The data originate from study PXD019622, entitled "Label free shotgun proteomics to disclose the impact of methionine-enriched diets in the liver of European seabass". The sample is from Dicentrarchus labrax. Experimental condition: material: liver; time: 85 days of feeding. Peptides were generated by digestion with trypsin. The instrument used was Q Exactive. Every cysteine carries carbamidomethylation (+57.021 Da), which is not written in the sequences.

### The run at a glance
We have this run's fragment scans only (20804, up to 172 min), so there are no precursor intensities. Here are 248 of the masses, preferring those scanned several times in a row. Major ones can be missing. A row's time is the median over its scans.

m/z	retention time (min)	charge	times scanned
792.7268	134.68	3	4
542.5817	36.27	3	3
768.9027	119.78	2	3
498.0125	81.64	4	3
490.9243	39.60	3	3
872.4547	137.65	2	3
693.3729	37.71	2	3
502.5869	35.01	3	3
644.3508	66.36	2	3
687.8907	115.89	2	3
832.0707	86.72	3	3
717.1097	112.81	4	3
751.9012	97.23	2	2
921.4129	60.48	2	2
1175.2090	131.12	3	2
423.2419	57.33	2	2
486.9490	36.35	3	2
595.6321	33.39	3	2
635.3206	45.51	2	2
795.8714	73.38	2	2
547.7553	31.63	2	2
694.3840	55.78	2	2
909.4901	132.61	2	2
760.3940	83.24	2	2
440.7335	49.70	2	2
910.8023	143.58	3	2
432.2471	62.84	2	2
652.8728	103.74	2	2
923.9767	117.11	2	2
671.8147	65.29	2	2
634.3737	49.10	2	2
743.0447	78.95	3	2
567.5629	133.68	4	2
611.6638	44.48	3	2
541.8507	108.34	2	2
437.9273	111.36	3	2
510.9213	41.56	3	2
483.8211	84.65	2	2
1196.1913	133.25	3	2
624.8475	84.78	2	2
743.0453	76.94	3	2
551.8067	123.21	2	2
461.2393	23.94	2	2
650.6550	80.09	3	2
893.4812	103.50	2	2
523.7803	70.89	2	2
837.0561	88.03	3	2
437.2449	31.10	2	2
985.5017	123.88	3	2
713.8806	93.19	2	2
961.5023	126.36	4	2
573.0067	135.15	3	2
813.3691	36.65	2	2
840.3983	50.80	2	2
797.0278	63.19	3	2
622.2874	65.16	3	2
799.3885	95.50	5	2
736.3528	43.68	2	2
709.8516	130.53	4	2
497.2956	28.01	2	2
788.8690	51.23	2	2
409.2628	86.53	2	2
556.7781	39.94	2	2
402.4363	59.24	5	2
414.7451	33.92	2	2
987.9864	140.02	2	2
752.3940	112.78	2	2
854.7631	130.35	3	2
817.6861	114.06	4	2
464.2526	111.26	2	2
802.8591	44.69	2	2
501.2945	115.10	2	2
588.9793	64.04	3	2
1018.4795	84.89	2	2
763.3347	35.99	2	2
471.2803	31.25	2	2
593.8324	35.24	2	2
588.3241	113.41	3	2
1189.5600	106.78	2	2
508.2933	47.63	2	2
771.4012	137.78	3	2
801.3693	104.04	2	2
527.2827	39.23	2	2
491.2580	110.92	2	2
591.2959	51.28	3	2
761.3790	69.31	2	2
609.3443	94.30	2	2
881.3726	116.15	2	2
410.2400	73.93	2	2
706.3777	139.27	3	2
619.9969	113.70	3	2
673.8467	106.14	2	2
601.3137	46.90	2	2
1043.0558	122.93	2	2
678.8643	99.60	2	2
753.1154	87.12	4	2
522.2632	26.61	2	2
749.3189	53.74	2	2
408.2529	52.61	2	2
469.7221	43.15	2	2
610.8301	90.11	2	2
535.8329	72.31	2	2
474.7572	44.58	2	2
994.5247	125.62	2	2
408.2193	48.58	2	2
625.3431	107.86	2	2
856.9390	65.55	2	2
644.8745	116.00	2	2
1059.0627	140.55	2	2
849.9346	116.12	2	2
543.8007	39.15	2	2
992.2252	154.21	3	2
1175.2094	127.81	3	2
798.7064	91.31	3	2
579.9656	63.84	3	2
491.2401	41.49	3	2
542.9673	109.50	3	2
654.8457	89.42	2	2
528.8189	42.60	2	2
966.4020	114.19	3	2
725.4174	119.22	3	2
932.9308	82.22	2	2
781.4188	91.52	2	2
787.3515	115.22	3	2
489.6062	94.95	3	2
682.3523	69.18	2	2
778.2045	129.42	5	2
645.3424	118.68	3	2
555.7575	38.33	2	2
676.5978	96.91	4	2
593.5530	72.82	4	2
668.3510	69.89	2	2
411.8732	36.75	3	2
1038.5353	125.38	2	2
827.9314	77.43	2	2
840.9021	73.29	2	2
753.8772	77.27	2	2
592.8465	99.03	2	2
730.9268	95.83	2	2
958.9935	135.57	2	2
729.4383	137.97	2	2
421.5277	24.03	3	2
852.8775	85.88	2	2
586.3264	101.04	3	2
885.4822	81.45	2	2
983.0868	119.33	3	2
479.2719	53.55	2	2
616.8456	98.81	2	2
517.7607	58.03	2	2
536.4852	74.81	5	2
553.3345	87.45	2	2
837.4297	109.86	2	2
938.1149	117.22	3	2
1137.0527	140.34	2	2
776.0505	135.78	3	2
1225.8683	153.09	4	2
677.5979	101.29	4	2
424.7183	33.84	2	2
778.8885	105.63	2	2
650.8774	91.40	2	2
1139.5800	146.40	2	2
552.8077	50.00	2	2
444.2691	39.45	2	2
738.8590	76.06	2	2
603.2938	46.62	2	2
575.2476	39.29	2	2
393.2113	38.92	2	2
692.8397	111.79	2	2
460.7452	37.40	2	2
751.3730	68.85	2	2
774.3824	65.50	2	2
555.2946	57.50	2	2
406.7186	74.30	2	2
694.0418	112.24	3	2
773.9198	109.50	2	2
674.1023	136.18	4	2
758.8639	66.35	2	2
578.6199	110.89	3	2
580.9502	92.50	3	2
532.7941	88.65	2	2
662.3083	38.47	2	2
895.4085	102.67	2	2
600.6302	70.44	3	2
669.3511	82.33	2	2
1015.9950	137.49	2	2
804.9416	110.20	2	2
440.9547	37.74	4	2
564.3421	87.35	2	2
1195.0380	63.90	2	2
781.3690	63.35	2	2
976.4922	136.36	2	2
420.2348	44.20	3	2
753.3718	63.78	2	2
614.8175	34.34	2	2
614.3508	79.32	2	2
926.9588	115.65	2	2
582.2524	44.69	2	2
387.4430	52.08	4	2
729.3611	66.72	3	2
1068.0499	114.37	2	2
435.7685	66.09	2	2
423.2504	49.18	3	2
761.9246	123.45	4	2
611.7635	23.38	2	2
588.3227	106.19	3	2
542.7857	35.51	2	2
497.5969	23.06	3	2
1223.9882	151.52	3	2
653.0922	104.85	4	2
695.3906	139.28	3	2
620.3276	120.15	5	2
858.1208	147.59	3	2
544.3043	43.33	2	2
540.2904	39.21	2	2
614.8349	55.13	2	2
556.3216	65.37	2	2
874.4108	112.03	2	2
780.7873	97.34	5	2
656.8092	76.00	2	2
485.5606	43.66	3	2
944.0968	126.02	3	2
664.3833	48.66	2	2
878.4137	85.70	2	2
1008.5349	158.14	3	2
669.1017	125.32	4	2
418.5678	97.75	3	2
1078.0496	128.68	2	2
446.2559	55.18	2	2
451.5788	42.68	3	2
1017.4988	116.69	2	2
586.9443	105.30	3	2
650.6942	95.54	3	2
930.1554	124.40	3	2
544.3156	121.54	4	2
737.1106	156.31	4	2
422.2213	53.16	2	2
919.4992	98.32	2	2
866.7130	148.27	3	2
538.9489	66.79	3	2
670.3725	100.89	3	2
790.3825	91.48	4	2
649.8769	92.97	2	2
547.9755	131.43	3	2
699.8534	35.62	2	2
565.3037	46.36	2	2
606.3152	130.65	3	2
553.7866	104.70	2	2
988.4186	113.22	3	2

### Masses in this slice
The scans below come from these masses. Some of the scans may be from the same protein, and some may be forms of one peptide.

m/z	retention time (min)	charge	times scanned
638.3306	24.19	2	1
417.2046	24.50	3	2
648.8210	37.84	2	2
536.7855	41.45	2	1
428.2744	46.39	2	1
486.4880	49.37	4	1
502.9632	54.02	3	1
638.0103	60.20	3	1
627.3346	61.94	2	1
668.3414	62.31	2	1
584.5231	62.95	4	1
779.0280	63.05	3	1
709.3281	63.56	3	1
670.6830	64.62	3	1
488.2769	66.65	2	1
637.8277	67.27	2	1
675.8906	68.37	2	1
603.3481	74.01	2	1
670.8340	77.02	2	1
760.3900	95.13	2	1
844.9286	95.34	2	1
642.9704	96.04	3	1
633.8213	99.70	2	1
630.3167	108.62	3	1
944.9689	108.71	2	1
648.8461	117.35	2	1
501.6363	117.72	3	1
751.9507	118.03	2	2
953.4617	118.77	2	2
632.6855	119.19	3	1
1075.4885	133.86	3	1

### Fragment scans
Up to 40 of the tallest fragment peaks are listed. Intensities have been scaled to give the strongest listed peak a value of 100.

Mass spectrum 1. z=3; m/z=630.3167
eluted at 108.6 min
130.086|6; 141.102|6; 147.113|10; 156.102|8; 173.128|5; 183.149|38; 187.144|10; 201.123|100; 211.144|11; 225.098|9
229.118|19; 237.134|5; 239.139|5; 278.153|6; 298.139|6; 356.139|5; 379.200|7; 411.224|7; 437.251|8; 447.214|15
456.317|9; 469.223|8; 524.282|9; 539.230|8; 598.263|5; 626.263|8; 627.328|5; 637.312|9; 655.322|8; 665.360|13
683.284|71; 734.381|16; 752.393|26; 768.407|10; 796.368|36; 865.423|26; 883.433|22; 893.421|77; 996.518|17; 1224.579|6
Match: DISLVHSMIPLGSCTMK (99%)
Interpreted peaks:
147.113	y_1
278.153	y_2
379.200	y_3
539.230	y_4
626.263	y_5
683.284	y_6
796.368	y_7
893.421	y_8
447.214	y_8^2
1224.579	y_11
229.118	b_2
665.360	b_6
752.393	b_7
883.433	b_8
996.518	b_9
130.086	y_1-17
298.139	b_3-18
411.224	b_4-18
734.381	b_7-18
865.423	b_8-18
201.123	a_2
183.149	int. IP-28
211.144	int. IP
225.098	int. HS
237.134	int. VH
356.139	int. HSM
437.251	int. SLVH
469.223	int. HSMI

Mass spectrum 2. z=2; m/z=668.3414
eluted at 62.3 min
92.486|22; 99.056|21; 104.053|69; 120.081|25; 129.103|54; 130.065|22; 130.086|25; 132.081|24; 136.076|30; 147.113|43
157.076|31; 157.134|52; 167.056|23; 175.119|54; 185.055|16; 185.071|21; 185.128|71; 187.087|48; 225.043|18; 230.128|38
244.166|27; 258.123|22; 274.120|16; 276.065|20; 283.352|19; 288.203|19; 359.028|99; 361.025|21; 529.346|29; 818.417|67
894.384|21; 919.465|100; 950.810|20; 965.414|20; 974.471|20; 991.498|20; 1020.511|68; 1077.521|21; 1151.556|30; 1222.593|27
Match: IAMTTCEQIIR (99%)
Interpreted peaks:
175.119	y_1
288.203	y_2
529.346	y_4
818.417	y_6
919.465	y_7
1020.511	y_8
1151.556	y_9
1222.593	y_10
185.128	b_2
157.134	a_2
104.053	imm M

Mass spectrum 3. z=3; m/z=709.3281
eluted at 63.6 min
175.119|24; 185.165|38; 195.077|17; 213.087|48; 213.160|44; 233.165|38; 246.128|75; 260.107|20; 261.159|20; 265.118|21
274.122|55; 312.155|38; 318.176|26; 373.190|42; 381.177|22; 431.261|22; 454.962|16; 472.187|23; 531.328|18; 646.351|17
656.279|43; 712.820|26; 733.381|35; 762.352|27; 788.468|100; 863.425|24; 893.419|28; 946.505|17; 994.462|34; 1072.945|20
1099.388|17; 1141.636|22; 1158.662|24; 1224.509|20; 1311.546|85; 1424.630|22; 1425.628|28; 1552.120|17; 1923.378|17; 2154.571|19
Match: ETVCIVLSDDTCSDEKVR (99%)
Interpreted peaks:
175.119	y_1
531.328	y_4
646.351	y_5
733.381	y_6
893.419	y_7
994.462	y_8
1224.509	y_10
1311.546	y_11
656.279	y_11^2
1424.630	y_12
712.820	y_12^2
762.352	y_13^2
213.087	b_2-18
312.155	b_3-18
472.187	b_4-18
373.190	int. VCI
1425.628	y_12+i

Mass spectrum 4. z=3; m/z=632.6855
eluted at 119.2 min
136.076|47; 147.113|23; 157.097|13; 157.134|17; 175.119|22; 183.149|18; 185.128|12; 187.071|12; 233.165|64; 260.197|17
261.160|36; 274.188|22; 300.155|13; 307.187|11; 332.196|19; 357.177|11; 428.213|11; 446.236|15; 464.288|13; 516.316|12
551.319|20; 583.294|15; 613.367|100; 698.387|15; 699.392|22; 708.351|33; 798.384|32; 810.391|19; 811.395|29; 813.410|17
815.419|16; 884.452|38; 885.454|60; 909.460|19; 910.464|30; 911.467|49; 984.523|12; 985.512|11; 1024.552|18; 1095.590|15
Match: FLALQDLALLSQHSPSR (99%)
Interpreted peaks:
175.119	y_1
446.236	y_4
583.294	y_5
798.384	y_7
911.467	y_8
1024.552	y_9
1095.590	y_10
261.160	b_2
332.196	b_3
233.165	a_2
300.155	int. DLA
357.177	int. LQD
428.213	int. ALQD

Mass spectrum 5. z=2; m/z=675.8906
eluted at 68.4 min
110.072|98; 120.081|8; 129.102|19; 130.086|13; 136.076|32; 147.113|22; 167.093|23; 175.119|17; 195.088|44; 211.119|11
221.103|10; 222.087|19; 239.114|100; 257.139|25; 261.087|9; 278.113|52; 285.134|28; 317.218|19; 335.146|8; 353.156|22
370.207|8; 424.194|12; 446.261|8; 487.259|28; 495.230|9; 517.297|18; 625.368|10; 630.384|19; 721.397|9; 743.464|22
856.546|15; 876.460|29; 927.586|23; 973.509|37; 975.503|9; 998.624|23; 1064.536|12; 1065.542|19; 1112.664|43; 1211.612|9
Match: THNAALILAEGLK (99%)
Interpreted peaks:
147.113	y_1
317.218	y_3
446.261	y_4
517.297	y_5
630.384	y_6
743.464	y_7
856.546	y_8
927.586	y_9
998.624	y_10
1112.664	y_11
625.368	y_12^2
239.114	b_2
353.156	b_3
424.194	b_4
495.230	b_5
721.397	b_7
129.102	y_1-18
130.086	y_1-17
221.103	b_2-18
335.146	b_3-18
211.119	a_2
370.207	int. NAAL
110.072	imm H

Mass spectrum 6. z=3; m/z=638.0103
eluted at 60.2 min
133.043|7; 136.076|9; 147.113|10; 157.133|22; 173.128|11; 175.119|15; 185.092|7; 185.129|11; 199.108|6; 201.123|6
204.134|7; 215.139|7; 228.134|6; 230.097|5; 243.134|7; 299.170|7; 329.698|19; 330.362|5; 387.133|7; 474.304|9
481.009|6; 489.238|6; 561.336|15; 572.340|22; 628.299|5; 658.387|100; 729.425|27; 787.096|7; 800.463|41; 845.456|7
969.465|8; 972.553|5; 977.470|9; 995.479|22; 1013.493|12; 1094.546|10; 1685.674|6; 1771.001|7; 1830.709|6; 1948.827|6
Match: ALSTSHVDTTVAAPSSVLR (90%)
Interpreted peaks:
175.119	y_1
474.304	y_4
561.336	y_5
658.387	y_6
329.698	y_6^2
729.425	y_7
800.463	y_8
185.129	b_2
1013.493	b_10
995.479	b_10-18
1094.546	b_11-18
157.133	a_2
173.128	int. LS-28
185.092	int. PS
201.123	int. LS

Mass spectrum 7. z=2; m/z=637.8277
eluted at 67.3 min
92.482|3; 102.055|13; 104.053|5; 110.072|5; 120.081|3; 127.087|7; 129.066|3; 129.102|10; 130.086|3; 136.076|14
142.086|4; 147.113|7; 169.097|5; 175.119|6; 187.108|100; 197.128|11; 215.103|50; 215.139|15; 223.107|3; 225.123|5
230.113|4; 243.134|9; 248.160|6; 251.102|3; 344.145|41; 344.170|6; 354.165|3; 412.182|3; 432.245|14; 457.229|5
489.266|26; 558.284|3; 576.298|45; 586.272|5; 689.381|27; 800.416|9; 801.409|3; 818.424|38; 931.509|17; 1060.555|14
Match: DVEIEISGPSTK (99%)
Interpreted peaks:
147.113	y_1
248.160	y_2
432.245	y_4
489.266	y_5
576.298	y_6
689.381	y_7
818.424	y_8
931.509	y_9
1060.555	y_10
215.103	b_2
344.145	b_3
457.229	b_4
586.272	b_5
129.102	y_1-18
130.086	y_1-17
558.284	y_6-18
800.416	y_8-18
187.108	a_2
215.139	int. EI-28
225.123	int. EI-18
243.134	int. EI
102.055	imm E

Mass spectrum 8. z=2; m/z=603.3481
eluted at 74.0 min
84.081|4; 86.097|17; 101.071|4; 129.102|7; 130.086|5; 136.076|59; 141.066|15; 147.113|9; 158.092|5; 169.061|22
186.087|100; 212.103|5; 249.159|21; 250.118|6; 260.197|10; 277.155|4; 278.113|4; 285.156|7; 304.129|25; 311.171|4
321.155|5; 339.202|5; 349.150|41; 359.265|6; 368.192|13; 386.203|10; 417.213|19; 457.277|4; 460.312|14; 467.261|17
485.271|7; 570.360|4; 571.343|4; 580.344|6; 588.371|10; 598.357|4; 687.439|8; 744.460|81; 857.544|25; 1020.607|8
Match: ANYIGVQTVLK (99%)
Interpreted peaks:
147.113	y_1
260.197	y_2
359.265	y_3
460.312	y_4
588.371	y_5
687.439	y_6
744.460	y_7
857.544	y_8
1020.607	y_9
186.087	b_2
349.150	b_3
129.102	y_1-18
130.086	y_1-17
570.360	y_5-18
571.343	y_5-17
169.061	b_2-17
158.092	a_2
321.155	a_3
249.159	int. YI-28
250.118	int. NY-28
277.155	int. YI
278.113	int. NY
285.156	int. GVQ
386.203	int. GVQT
84.081	imm K-17
86.097	imm L/I
101.071	imm Q
136.076	imm Y

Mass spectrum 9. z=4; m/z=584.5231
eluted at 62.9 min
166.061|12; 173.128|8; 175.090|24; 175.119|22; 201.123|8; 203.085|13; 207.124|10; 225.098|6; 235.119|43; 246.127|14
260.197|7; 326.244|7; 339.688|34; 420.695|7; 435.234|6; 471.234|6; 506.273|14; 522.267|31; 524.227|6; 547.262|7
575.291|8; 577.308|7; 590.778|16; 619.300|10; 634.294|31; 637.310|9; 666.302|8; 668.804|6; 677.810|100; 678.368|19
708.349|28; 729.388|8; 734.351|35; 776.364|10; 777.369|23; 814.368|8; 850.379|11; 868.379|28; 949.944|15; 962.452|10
Match: MAPHSLACISSSNWDRPYSR (99%)
Interpreted peaks:
175.119	y_1
522.267	y_4
678.368	y_5
339.688	y_5^2
547.262	y_8^2
590.778	y_9^2
634.294	y_10^2
677.810	y_11^2
734.351	y_12^2
814.368	y_13^2
949.944	y_16^2
203.085	b_2
524.227	b_5
637.310	b_6
708.349	b_7
868.379	b_8
776.364	y_6-17
962.452	y_7-17
668.804	y_11-18^2
619.300	b_6-18
175.090	a_2
173.128	int. SL-28
201.123	int. SL
207.124	int. PH-28
225.098	int. HS
235.119	int. PH
435.234	int. PHSL
506.273	int. PHSLA
666.302	int. PHSLAC

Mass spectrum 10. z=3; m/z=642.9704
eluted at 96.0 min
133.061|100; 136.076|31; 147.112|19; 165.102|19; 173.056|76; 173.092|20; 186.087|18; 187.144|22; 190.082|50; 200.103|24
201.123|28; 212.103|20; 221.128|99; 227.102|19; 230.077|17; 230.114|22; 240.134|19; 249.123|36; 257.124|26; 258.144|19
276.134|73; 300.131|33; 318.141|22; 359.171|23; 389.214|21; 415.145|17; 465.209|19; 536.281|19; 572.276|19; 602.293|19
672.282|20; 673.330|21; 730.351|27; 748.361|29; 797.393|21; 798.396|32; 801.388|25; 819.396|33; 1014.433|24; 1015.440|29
Match: TFQTAAAGAASSAAQGAFQGN (90%)
Interpreted peaks:
133.061	y_1
190.082	y_2
318.141	y_3
465.209	y_4
249.123	b_2
748.361	b_8
819.396	b_9
173.056	y_2-17
300.131	y_3-18
359.171	b_3-18
602.293	b_6-18
673.330	b_7-18
730.351	b_8-18
801.388	b_9-18
221.128	a_2
173.092	int. TA
186.087	int. QG
200.103	int. AQ
212.103	int. QT-18
230.114	int. QT
257.124	int. AQG
276.134	int. FQ
Apparently also in the isolation window: KEPSDDLNDLNFFNQK, charge 3, m/z 641.97; its peaks: y_1 147.112, b_2 258.144, y_3 389.214, y_4 536.281, b_6 672.282, y_6 797.393, b_9 1014.433

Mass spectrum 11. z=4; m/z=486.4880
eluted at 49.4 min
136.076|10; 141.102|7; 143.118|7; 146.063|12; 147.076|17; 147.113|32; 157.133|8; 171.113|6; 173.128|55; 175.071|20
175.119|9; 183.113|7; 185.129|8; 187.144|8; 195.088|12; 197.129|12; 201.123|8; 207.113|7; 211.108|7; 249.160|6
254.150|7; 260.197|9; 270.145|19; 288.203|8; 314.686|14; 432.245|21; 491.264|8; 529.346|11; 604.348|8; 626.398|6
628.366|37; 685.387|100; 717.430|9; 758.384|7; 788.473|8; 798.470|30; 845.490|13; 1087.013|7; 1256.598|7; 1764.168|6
Match: MSISGHSM(ox)GGHGALICALK (60%) or M(ox)SISGHSMGGHGALICALK (30%)
These differ only in where the modification sits.
Interpreted peaks, assuming the first:
147.113	y_1
260.197	y_2
491.264	y_4
604.348	y_5
717.430	y_6
788.473	y_7
845.490	y_8

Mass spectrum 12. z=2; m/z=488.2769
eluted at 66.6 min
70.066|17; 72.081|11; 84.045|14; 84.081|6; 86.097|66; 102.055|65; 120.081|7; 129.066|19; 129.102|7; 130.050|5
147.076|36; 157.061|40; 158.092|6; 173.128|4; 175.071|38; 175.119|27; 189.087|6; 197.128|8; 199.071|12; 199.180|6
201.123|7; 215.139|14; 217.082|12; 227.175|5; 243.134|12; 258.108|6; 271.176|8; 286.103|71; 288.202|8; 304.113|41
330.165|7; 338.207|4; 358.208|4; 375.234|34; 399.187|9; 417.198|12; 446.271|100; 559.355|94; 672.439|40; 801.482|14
Match: SSELLASLR (99%)
Interpreted peaks:
175.119	y_1
288.202	y_2
375.234	y_3
446.271	y_4
559.355	y_5
672.439	y_6
801.482	y_7
175.071	b_2
304.113	b_3
417.198	b_4
158.092	y_1-17
271.176	y_2-17
358.208	y_3-17
157.061	b_2-18
286.103	b_3-18
399.187	b_4-18
147.076	a_2
173.128	int. SL-28
189.087	int. SE-28
199.071	int. SE-18
199.180	int. LL-28
201.123	int. SL
215.139	int. EL-28
217.082	int. SE
227.175	int. LL
243.134	int. EL
330.165	int. SEL
84.045	imm E-18
86.097	imm L/I
102.055	imm E

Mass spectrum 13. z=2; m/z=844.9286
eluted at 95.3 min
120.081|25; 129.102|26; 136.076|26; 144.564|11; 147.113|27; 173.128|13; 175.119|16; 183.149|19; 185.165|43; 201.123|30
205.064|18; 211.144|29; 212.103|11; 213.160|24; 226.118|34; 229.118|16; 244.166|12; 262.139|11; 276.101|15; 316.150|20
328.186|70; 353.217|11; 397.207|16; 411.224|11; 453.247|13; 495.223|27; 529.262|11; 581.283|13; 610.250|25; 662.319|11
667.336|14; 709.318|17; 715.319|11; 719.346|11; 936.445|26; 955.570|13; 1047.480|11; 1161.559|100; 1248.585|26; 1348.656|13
Match: LVDLSPQNLVDCSTK (99%)
Interpreted peaks:
147.113	y_1
495.223	y_4
610.250	y_5
709.318	y_6
936.445	y_8
1161.559	y_10
581.283	y_10^2
1248.585	y_11
213.160	b_2
328.186	b_3
129.102	y_1-18
1047.480	y_9-17
185.165	a_2
173.128	int. LS-28
201.123	int. LS
226.118	int. PQ
229.118	int. DL
316.150	int. DLS
453.247	int. PQNL

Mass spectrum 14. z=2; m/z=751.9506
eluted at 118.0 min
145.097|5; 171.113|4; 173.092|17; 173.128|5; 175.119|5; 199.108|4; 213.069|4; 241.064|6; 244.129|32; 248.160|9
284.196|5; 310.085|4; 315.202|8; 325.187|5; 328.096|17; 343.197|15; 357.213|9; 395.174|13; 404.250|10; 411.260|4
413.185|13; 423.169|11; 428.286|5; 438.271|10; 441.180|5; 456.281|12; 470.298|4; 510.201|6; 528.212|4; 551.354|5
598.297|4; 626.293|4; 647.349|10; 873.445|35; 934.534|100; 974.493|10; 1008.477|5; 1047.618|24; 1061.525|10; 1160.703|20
Match: TAAVLLPTTAYILR (90%)
Interpreted peaks:
175.119	y_1
934.534	y_8
1047.618	y_9
1160.703	y_10
173.092	b_2
244.129	b_3
343.197	b_4
456.281	b_5
325.187	b_4-18
438.271	b_5-18
551.354	b_6-18
145.097	a_2
315.202	a_4
428.286	a_5
171.113	int. AV
199.108	int. PT
284.196	int. AVL

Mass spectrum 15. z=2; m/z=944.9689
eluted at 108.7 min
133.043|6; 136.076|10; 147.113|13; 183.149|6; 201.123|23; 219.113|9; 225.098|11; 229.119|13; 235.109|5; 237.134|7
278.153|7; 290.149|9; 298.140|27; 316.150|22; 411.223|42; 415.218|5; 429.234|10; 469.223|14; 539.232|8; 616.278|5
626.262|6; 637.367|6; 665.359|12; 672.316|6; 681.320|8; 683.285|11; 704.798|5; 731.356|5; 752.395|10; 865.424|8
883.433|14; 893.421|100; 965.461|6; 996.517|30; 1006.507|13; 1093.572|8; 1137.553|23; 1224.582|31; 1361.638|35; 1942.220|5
The same neutral mass as scan 1, at another charge and at about the same time. Recurring here: that scan's b_9, y_1, y_2, y_4, y_5, y_6, y_8 and y_11.
Match: DISLVHSMIPLGSCTMK (99%)
Interpreted peaks:
147.113	y_1
278.153	y_2
539.232	y_4
626.262	y_5
683.285	y_6
893.421	y_8
1006.507	y_9
1137.553	y_10
1224.582	y_11
1361.638	y_12
681.320	y_12^2
229.119	b_2
316.150	b_3
429.234	b_4
665.359	b_6
752.395	b_7
883.433	b_8
996.517	b_9
1093.572	b_10
672.316	y_12-18^2
298.140	b_3-18
411.223	b_4-18
865.424	b_8-18
201.123	a_2
637.367	a_6
225.098	int. HS
237.134	int. VH
469.223	int. HSMI
616.278	int. PLGSCT
133.043	imm C(cam)

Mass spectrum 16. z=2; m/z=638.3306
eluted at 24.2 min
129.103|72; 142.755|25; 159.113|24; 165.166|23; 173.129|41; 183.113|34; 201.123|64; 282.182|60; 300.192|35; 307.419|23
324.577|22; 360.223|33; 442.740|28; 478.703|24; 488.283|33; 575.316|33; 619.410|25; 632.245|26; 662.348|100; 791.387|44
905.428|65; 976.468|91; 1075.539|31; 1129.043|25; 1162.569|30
Match: ISVANESSQNVK (99%)
Interpreted peaks:
360.223	y_3
488.283	y_4
575.316	y_5
662.348	y_6
791.387	y_7
905.428	y_8
976.468	y_9
1075.539	y_10
1162.569	y_11
201.123	b_2
300.192	b_3
129.103	y_1-18
183.113	b_2-18
282.182	b_3-18
173.129	a_2

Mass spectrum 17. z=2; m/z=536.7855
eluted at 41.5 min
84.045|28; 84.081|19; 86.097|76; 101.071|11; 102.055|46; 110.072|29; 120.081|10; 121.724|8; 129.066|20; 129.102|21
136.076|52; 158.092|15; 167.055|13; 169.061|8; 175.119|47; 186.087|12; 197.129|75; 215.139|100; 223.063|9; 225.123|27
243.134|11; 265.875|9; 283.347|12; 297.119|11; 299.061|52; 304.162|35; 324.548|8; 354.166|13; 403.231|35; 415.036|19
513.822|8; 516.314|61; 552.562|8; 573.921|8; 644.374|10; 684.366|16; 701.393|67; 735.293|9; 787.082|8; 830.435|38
Match: ELEGQLVER (99%)
Interpreted peaks:
175.119	y_1
304.162	y_2
403.231	y_3
516.314	y_4
644.374	y_5
701.393	y_6
830.435	y_7
243.134	b_2
158.092	y_1-17
684.366	y_6-17
225.123	b_2-18
354.166	b_3-18
102.055	a_1
215.139	a_2
186.087	int. GQ
84.045	imm E-18
86.097	imm L/I
101.071	imm Q

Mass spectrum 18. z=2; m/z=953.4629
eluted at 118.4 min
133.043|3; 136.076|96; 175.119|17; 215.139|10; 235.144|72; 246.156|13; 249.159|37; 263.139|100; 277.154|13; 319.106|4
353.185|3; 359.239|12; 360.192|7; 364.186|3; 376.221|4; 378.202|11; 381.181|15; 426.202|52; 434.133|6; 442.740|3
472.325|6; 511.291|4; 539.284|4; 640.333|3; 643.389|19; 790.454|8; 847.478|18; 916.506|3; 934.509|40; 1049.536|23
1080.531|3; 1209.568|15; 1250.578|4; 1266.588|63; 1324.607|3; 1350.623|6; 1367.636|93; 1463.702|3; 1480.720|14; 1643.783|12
Match: YVYITGCDSGFGNLLAR (99%)
Interpreted peaks:
175.119	y_1
246.156	y_2
359.239	y_3
472.325	y_4
643.389	y_6
790.454	y_7
847.478	y_8
934.509	y_9
1049.536	y_10
1209.568	y_11
1266.588	y_12
1367.636	y_13
1480.720	y_14
1643.783	y_15
263.139	b_2
426.202	b_3
539.284	b_4
640.333	b_5
916.506	y_9-18
1463.702	y_14-17
235.144	a_2
511.291	a_4
215.139	int. IT
249.159	int. YI-28
277.154	int. YI
319.106	int. TGC
360.192	int. YIT-18
376.221	int. VYI
378.202	int. YIT
434.133	int. TGCD
133.043	imm C(cam)
136.076	imm Y

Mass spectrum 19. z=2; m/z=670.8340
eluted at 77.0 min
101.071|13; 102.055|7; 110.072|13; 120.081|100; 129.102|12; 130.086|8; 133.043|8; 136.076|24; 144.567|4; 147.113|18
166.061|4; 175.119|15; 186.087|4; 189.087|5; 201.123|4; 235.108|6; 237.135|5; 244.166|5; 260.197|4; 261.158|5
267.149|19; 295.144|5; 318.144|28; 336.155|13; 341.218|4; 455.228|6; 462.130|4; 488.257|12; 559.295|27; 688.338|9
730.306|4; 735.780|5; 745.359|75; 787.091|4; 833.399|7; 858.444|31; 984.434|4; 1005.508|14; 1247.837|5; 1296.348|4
Match: TSFFLGEAGNAAR (99%)
Interpreted peaks:
175.119	y_1
488.257	y_5
559.295	y_6
688.338	y_7
745.359	y_8
858.444	y_9
1005.508	y_10
189.087	b_2
336.155	b_3
318.144	b_3-18
186.087	int. NA
235.108	int. SF
261.158	int. FL
267.149	int. FF-28
295.144	int. FF
102.055	imm E
120.081	imm F

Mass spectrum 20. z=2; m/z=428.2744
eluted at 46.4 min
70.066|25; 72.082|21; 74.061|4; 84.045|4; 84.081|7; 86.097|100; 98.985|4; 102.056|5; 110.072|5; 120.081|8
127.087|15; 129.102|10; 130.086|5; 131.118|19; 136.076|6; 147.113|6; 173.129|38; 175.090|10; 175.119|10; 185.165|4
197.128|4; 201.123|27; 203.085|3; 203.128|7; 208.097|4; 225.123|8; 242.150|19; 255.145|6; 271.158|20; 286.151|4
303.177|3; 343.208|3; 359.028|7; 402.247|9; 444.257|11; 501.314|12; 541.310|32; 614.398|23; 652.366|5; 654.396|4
Match: LQLVVQR (99%)
Interpreted peaks:
175.119	y_1
303.177	y_2
402.247	y_3
501.314	y_4
614.398	y_5
242.150	b_2
286.151	y_2-17
225.123	b_2-17
72.082	imm V
84.045	imm Q-17
86.097	imm L/I
Apparently also in the isolation window: SILPTAPR, charge 2, m/z 427.76; its peaks: b_2 201.123, y_3 343.208, y_4 444.257, y_5 541.310, y_6 654.396

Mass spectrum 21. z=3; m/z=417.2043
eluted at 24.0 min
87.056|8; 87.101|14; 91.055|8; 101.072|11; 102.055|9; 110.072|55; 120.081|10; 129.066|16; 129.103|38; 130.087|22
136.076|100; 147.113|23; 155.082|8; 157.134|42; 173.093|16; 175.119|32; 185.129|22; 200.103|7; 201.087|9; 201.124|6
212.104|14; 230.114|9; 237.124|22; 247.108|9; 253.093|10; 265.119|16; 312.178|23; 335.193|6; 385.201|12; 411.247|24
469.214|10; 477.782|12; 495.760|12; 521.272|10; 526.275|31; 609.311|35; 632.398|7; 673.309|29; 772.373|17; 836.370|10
Match: LAGATYM(ox)DVHR (99%)
Interpreted peaks:
175.119	y_1
312.178	y_2
411.247	y_3
526.275	y_4
673.309	y_5
836.370	y_6
469.214	y_7^2
185.129	b_2
609.311	y_5-64
772.373	y_6-64
157.134	a_2
101.072	int. AG-28
129.066	int. AG
155.082	int. AT-18
173.093	int. AT
200.103	int. AGA
212.104	int. GAT-18
230.114	int. GAT
237.124	int. TY-28
247.108	int. TY-18
265.119	int. TY
110.072	imm H
136.076	imm Y

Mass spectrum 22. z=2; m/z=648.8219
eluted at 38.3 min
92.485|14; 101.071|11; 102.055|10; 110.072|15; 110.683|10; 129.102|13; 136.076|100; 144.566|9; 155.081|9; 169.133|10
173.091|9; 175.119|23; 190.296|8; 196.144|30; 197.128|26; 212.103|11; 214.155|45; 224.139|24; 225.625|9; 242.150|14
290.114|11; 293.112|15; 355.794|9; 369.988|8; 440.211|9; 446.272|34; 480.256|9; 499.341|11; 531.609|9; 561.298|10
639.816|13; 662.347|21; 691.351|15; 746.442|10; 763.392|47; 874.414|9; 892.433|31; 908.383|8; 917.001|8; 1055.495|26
Match: QLYETTDTAVR (90%)
Interpreted peaks:
175.119	y_1
446.272	y_4
561.298	y_5
662.347	y_6
763.392	y_7
892.433	y_8
1055.495	y_9
242.150	b_2
224.139	b_2-18
101.071	a_1
214.155	a_2
639.816	p-18^2
155.081	int. TA-18
173.091	int. TA
293.112	int. YE
102.055	imm E
136.076	imm Y

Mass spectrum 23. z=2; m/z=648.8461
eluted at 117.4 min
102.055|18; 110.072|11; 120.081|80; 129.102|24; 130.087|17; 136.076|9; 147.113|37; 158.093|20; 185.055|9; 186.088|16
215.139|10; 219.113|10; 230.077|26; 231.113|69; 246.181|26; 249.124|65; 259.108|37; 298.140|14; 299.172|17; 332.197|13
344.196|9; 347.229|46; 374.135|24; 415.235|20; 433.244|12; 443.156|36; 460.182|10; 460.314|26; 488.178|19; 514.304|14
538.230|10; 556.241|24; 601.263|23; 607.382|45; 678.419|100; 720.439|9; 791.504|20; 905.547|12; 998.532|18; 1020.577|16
Match: EFDNIAFLTVK (99%)
Interpreted peaks:
147.113	y_1
246.181	y_2
347.229	y_3
460.314	y_4
607.382	y_5
678.419	y_6
791.504	y_7
905.547	y_8
1020.577	y_9
129.102	y_1-18
130.087	y_1-17
259.108	b_2-18
374.135	b_3-18
488.178	b_4-18
601.263	b_5-18
102.055	a_1
249.124	a_2
215.139	int. LT
219.113	int. AF
230.077	int. DN
299.172	int. NIA
332.197	int. IAF
433.244	int. AFLT
120.081	imm F

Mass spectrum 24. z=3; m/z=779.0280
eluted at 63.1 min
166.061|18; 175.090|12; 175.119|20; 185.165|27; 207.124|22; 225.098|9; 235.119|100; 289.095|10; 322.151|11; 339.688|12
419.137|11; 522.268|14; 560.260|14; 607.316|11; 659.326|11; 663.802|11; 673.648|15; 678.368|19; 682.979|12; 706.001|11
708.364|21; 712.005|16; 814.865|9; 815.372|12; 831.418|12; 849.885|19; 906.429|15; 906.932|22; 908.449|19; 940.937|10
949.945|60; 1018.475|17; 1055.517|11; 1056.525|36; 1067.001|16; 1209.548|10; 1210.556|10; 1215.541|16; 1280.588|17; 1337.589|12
Same neutral mass as scan 9, at another charge and at about the same time. Shared peaks include scan 9's y_1, y_4, y_5, y_5^2 and y_16^2.
Match: MAPHSLACISSSNWDRPYSR (90%)
Interpreted peaks:
175.119	y_1
522.268	y_4
678.368	y_5
339.688	y_5^2
849.885	y_14^2
906.429	y_15^2
949.945	y_16^2
1018.475	y_17^2
1067.001	y_18^2
1337.589	y_11-17
940.937	y_16-18^2
175.090	a_2
322.151	int. PHS
906.932	y_15^2+i

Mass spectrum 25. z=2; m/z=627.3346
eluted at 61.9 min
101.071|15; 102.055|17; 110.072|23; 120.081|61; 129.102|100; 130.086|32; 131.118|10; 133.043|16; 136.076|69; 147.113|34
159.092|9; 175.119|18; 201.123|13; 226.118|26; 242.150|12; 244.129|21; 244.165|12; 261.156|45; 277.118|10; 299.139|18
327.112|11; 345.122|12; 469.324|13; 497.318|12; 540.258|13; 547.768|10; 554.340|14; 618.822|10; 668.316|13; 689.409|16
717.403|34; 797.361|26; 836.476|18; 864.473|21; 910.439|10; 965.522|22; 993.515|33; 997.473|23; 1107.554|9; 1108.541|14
Match: RNIIGYFENK (99%)
Interpreted peaks:
147.113	y_1
261.156	y_2
497.318	b_4
554.340	b_5
717.403	b_6
864.473	b_7
993.515	b_8
1107.554	b_9
129.102	y_1-18
130.086	y_1-17
244.129	y_2-17
469.324	a_4
689.409	a_6
836.476	a_7
965.522	a_8
618.822	p-17^2
277.118	int. FE
102.055	imm E
120.081	imm F
136.076	imm Y

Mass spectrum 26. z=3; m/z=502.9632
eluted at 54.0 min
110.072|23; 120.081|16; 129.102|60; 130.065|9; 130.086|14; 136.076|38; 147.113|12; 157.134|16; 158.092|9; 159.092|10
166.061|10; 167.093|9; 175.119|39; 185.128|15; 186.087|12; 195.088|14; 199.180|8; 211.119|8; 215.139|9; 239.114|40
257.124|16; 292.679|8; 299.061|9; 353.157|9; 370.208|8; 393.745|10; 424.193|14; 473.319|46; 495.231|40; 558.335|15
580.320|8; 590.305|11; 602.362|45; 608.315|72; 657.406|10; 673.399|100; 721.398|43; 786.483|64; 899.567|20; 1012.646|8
Compared with scan 5, the neutral mass is about 156.10 Da heavier. Recurring here: scan 5's b_2, b_3, b_4, b_5 and b_7. Shifted by that mass: scan 5's y_3 to 473.319 (y_4 here), y_4 to 602.362 (y_5 here), y_5 to 673.399 (y_6 here), y_6 to 786.483 (y_7 here), y_7 to 899.567 (y_8 here).
Match: THNAALILAEGLKR (99%)
Interpreted peaks:
175.119	y_1
473.319	y_4
602.362	y_5
673.399	y_6
786.483	y_7
393.745	y_7^2
899.567	y_8
1012.646	y_9
239.114	b_2
353.157	b_3
424.193	b_4
495.231	b_5
608.315	b_6
721.398	b_7
158.092	y_1-17
292.679	y_5-18^2
590.305	b_6-18
211.119	a_2
580.320	a_6
157.134	int. AL-28
185.128	int. AL
186.087	int. NA
257.124	int. NAA
370.208	int. NAAL
110.072	imm H

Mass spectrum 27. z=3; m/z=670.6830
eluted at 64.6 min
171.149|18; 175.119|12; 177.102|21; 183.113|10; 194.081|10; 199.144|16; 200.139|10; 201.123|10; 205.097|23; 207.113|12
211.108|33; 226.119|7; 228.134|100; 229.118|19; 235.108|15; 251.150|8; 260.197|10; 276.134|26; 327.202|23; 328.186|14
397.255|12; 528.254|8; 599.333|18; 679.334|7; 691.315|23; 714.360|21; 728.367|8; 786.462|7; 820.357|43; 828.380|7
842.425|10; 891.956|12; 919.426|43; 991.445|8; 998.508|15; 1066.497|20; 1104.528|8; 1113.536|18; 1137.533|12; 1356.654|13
Match: VQVVEVDKDGNIDMAHLK (99%)
Interpreted peaks:
260.197	y_2
397.255	y_3
599.333	y_5
714.360	y_6
998.508	y_9
1113.536	y_10
1356.654	y_12
728.367	y_13^2
842.425	y_15^2
891.956	y_16^2
228.134	b_2
327.202	b_3
211.108	b_2-17
200.139	a_2
171.149	int. VV-28
199.144	int. VV
201.123	int. VE-28
229.118	int. VE
251.150	int. HL
328.186	int. VVE

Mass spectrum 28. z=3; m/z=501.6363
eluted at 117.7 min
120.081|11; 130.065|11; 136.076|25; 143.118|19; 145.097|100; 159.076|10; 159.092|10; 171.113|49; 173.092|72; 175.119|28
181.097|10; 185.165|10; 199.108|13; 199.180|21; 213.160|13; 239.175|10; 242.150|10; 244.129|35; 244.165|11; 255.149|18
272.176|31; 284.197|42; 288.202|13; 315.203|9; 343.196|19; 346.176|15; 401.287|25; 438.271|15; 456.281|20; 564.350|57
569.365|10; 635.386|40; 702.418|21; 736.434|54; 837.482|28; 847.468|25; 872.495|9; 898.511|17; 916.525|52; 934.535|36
Same neutral mass as scan 14, in a different charge state and at about the same time. The peaks in common include that scan's b_2, b_3, b_4, b_5, y_1 and y_8.
Match: TAAVLLPTTAYILR (99%)
Interpreted peaks:
175.119	y_1
288.202	y_2
401.287	y_3
564.350	y_4
635.386	y_5
736.434	y_6
837.482	y_7
934.535	y_8
173.092	b_2
244.129	b_3
343.196	b_4
456.281	b_5
569.365	b_6
916.525	y_8-18
438.271	b_5-18
145.097	a_2
315.203	a_4
143.118	int. AV-28
171.113	int. AV
181.097	int. PT-18
185.165	int. VL-28
199.108	int. PT
213.160	int. VL
242.150	int. AAV
284.197	int. AVL
136.076	imm Y

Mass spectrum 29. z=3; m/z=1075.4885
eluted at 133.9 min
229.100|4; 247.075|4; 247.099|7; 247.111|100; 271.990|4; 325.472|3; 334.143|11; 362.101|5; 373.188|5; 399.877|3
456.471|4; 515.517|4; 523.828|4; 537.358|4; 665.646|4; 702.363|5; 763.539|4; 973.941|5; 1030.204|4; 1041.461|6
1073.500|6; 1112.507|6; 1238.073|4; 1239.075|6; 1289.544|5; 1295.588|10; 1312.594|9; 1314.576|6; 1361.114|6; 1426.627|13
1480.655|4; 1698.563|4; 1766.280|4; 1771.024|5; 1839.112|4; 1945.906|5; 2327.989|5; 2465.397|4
Match: TLDSLMHNEAEANPGHLDSLTLDMDVASPM (90%)
Interpreted peaks:
247.111	y_2
334.143	y_3
1041.461	b_9
1112.507	b_10
1312.594	b_12
1426.627	b_13
1073.500	b_20^2
1238.073	b_23^2
1361.114	b_25^2
229.100	y_2-18
247.075	int. DM
362.101	int. DMD

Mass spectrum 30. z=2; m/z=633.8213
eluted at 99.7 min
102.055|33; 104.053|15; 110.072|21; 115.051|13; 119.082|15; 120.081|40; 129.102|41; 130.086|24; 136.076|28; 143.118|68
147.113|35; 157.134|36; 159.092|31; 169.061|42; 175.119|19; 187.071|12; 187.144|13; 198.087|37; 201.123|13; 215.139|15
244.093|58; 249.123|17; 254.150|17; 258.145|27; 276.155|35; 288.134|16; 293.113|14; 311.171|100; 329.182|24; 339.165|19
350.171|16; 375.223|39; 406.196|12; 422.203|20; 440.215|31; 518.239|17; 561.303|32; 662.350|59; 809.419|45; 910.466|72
Match: EGGITFTWVEK (99%)
Interpreted peaks:
147.113	y_1
276.155	y_2
375.223	y_3
561.303	y_4
662.350	y_5
809.419	y_6
910.466	y_7
187.071	b_2
244.093	b_3
129.102	y_1-18
130.086	y_1-17
258.145	y_2-18
169.061	b_2-18
339.165	b_4-18
440.215	b_5-18
102.055	a_1
115.051	int. GG
187.144	int. IT-28
215.139	int. IT
249.123	int. TF
288.134	int. TW
329.182	int. GGIT
350.171	int. TFT
120.081	imm F
159.092	imm W

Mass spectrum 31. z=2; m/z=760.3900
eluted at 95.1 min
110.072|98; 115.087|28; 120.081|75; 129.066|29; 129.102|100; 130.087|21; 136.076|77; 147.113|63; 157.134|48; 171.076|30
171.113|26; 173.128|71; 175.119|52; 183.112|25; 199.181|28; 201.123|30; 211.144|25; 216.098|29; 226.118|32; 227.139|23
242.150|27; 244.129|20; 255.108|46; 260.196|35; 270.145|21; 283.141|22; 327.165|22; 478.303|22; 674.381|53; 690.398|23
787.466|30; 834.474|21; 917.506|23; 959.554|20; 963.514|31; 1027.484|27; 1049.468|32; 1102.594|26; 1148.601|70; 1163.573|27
Match: GASGVGQEQIDAFLK (99%)
Interpreted peaks:
147.113	y_1
260.196	y_2
478.303	y_4
834.474	y_7
963.514	y_8
1148.601	y_10
129.066	b_2
216.098	b_3
129.102	y_1-18
130.087	y_1-17
255.108	b_4-18
226.118	int. SGV-18
244.129	int. SGV
120.081	imm F

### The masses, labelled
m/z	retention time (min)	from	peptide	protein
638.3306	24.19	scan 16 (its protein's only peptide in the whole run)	ISVANESSQNVK	lactb2 (rests on one peptide)
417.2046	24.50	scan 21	LAGATYM(ox)DVHR	amdhd1
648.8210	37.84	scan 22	QLYETTDTAVR	Exportin 7 (A0A8C4DZ46)
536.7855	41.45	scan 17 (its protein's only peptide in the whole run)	ELEGQLVER	Coiled-coil domain-containing protein 127 (A0A8P4K1R3) (rests on one peptide)
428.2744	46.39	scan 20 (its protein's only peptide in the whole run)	LQLVVQR	tjp2a (rests on one peptide)
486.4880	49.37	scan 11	MSISGHSM(ox)GGHGALICALK (site uncertain)	esd
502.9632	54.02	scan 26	THNAALILAEGLKR	gldc
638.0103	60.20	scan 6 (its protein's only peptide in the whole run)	ALSTSHVDTTVAAPSSVLR	ptbp1b (rests on one peptide)
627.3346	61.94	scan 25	RNIIGYFENK	erp44
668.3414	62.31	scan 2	IAMTTCEQIIR	CCR4-NOT transcription complex subunit 1 (A0A8C4HJV9)
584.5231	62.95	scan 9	MAPHSLACISSSNWDRPYSR	gldc
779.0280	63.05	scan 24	MAPHSLACISSSNWDRPYSR	gldc
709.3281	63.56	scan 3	ETVCIVLSDDTCSDEKVR	vcp
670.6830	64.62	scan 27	VQVVEVDKDGNIDMAHLK	gldc
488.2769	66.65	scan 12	SSELLASLR	amdhd1
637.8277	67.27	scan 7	DVEIEISGPSTK	Ig-like domain-containing protein (A0A8C4IS96)
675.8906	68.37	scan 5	THNAALILAEGLK	gldc
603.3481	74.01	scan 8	ANYIGVQTVLK	gldc
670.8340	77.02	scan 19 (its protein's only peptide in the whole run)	TSFFLGEAGNAAR	glyr1 (rests on one peptide)
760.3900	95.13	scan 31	GASGVGQEQIDAFLK	CCR4-NOT transcription complex subunit 1 (A0A8C4HJV9)
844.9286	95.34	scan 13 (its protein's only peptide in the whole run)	LVDLSPQNLVDCSTK	Cathepsin S, ortholog 2, tandem duplicate 2 (A0A8P4FUY8) (rests on one peptide)
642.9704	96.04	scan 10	TFQTAAAGAASSAAQGAFQGN	scamp2
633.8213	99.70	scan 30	EGGITFTWVEK	stat3
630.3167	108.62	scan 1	DISLVHSMIPLGSCTMK	gldc
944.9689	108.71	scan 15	DISLVHSMIPLGSCTMK	gldc
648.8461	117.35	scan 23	EFDNIAFLTVK	ctsa
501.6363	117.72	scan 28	TAAVLLPTTAYILR	amdhd1
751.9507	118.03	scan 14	TAAVLLPTTAYILR	amdhd1
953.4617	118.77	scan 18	YVYITGCDSGFGNLLAR	Retinol dehydrogenase 3 (A0A8C4HDH0)
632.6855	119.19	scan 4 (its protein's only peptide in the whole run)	FLALQDLALLSQHSPSR	ndc1 (rests on one peptide)
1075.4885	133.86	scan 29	TLDSLMHNEAEANPGHLDSLTLDMDVASPM	stat3

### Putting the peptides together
- Scans 1, 5, 8, 9, 15, 24, 26 and 27: 6 peptides of Glycine cleavage system P protein (gldc, A0A8C4I757). These scans cover residues 248-258, 422-435, 556-572, 676-693 and 958-977 of its 1030 residues.
- Scans 2 and 31: 2 peptides of CCR4-NOT transcription complex subunit 1 (A0A8C4HJV9). These scans cover residues 194-208 and 1429-1439 of its 2391 residues.
- Scans 12, 14, 21 and 28: 3 peptides of Probable imidazolonepropionase (amdhd1, A0A8P4KDE5). These scans cover residues 104-114, 131-139 and 300-313 of its 432 residues.
- Scans 29 and 30: 2 peptides of Signal transducer and activator of transcription (stat3, A0A8C4HUY8). These scans cover residues 617-627 and 735-764 of its 764 residues.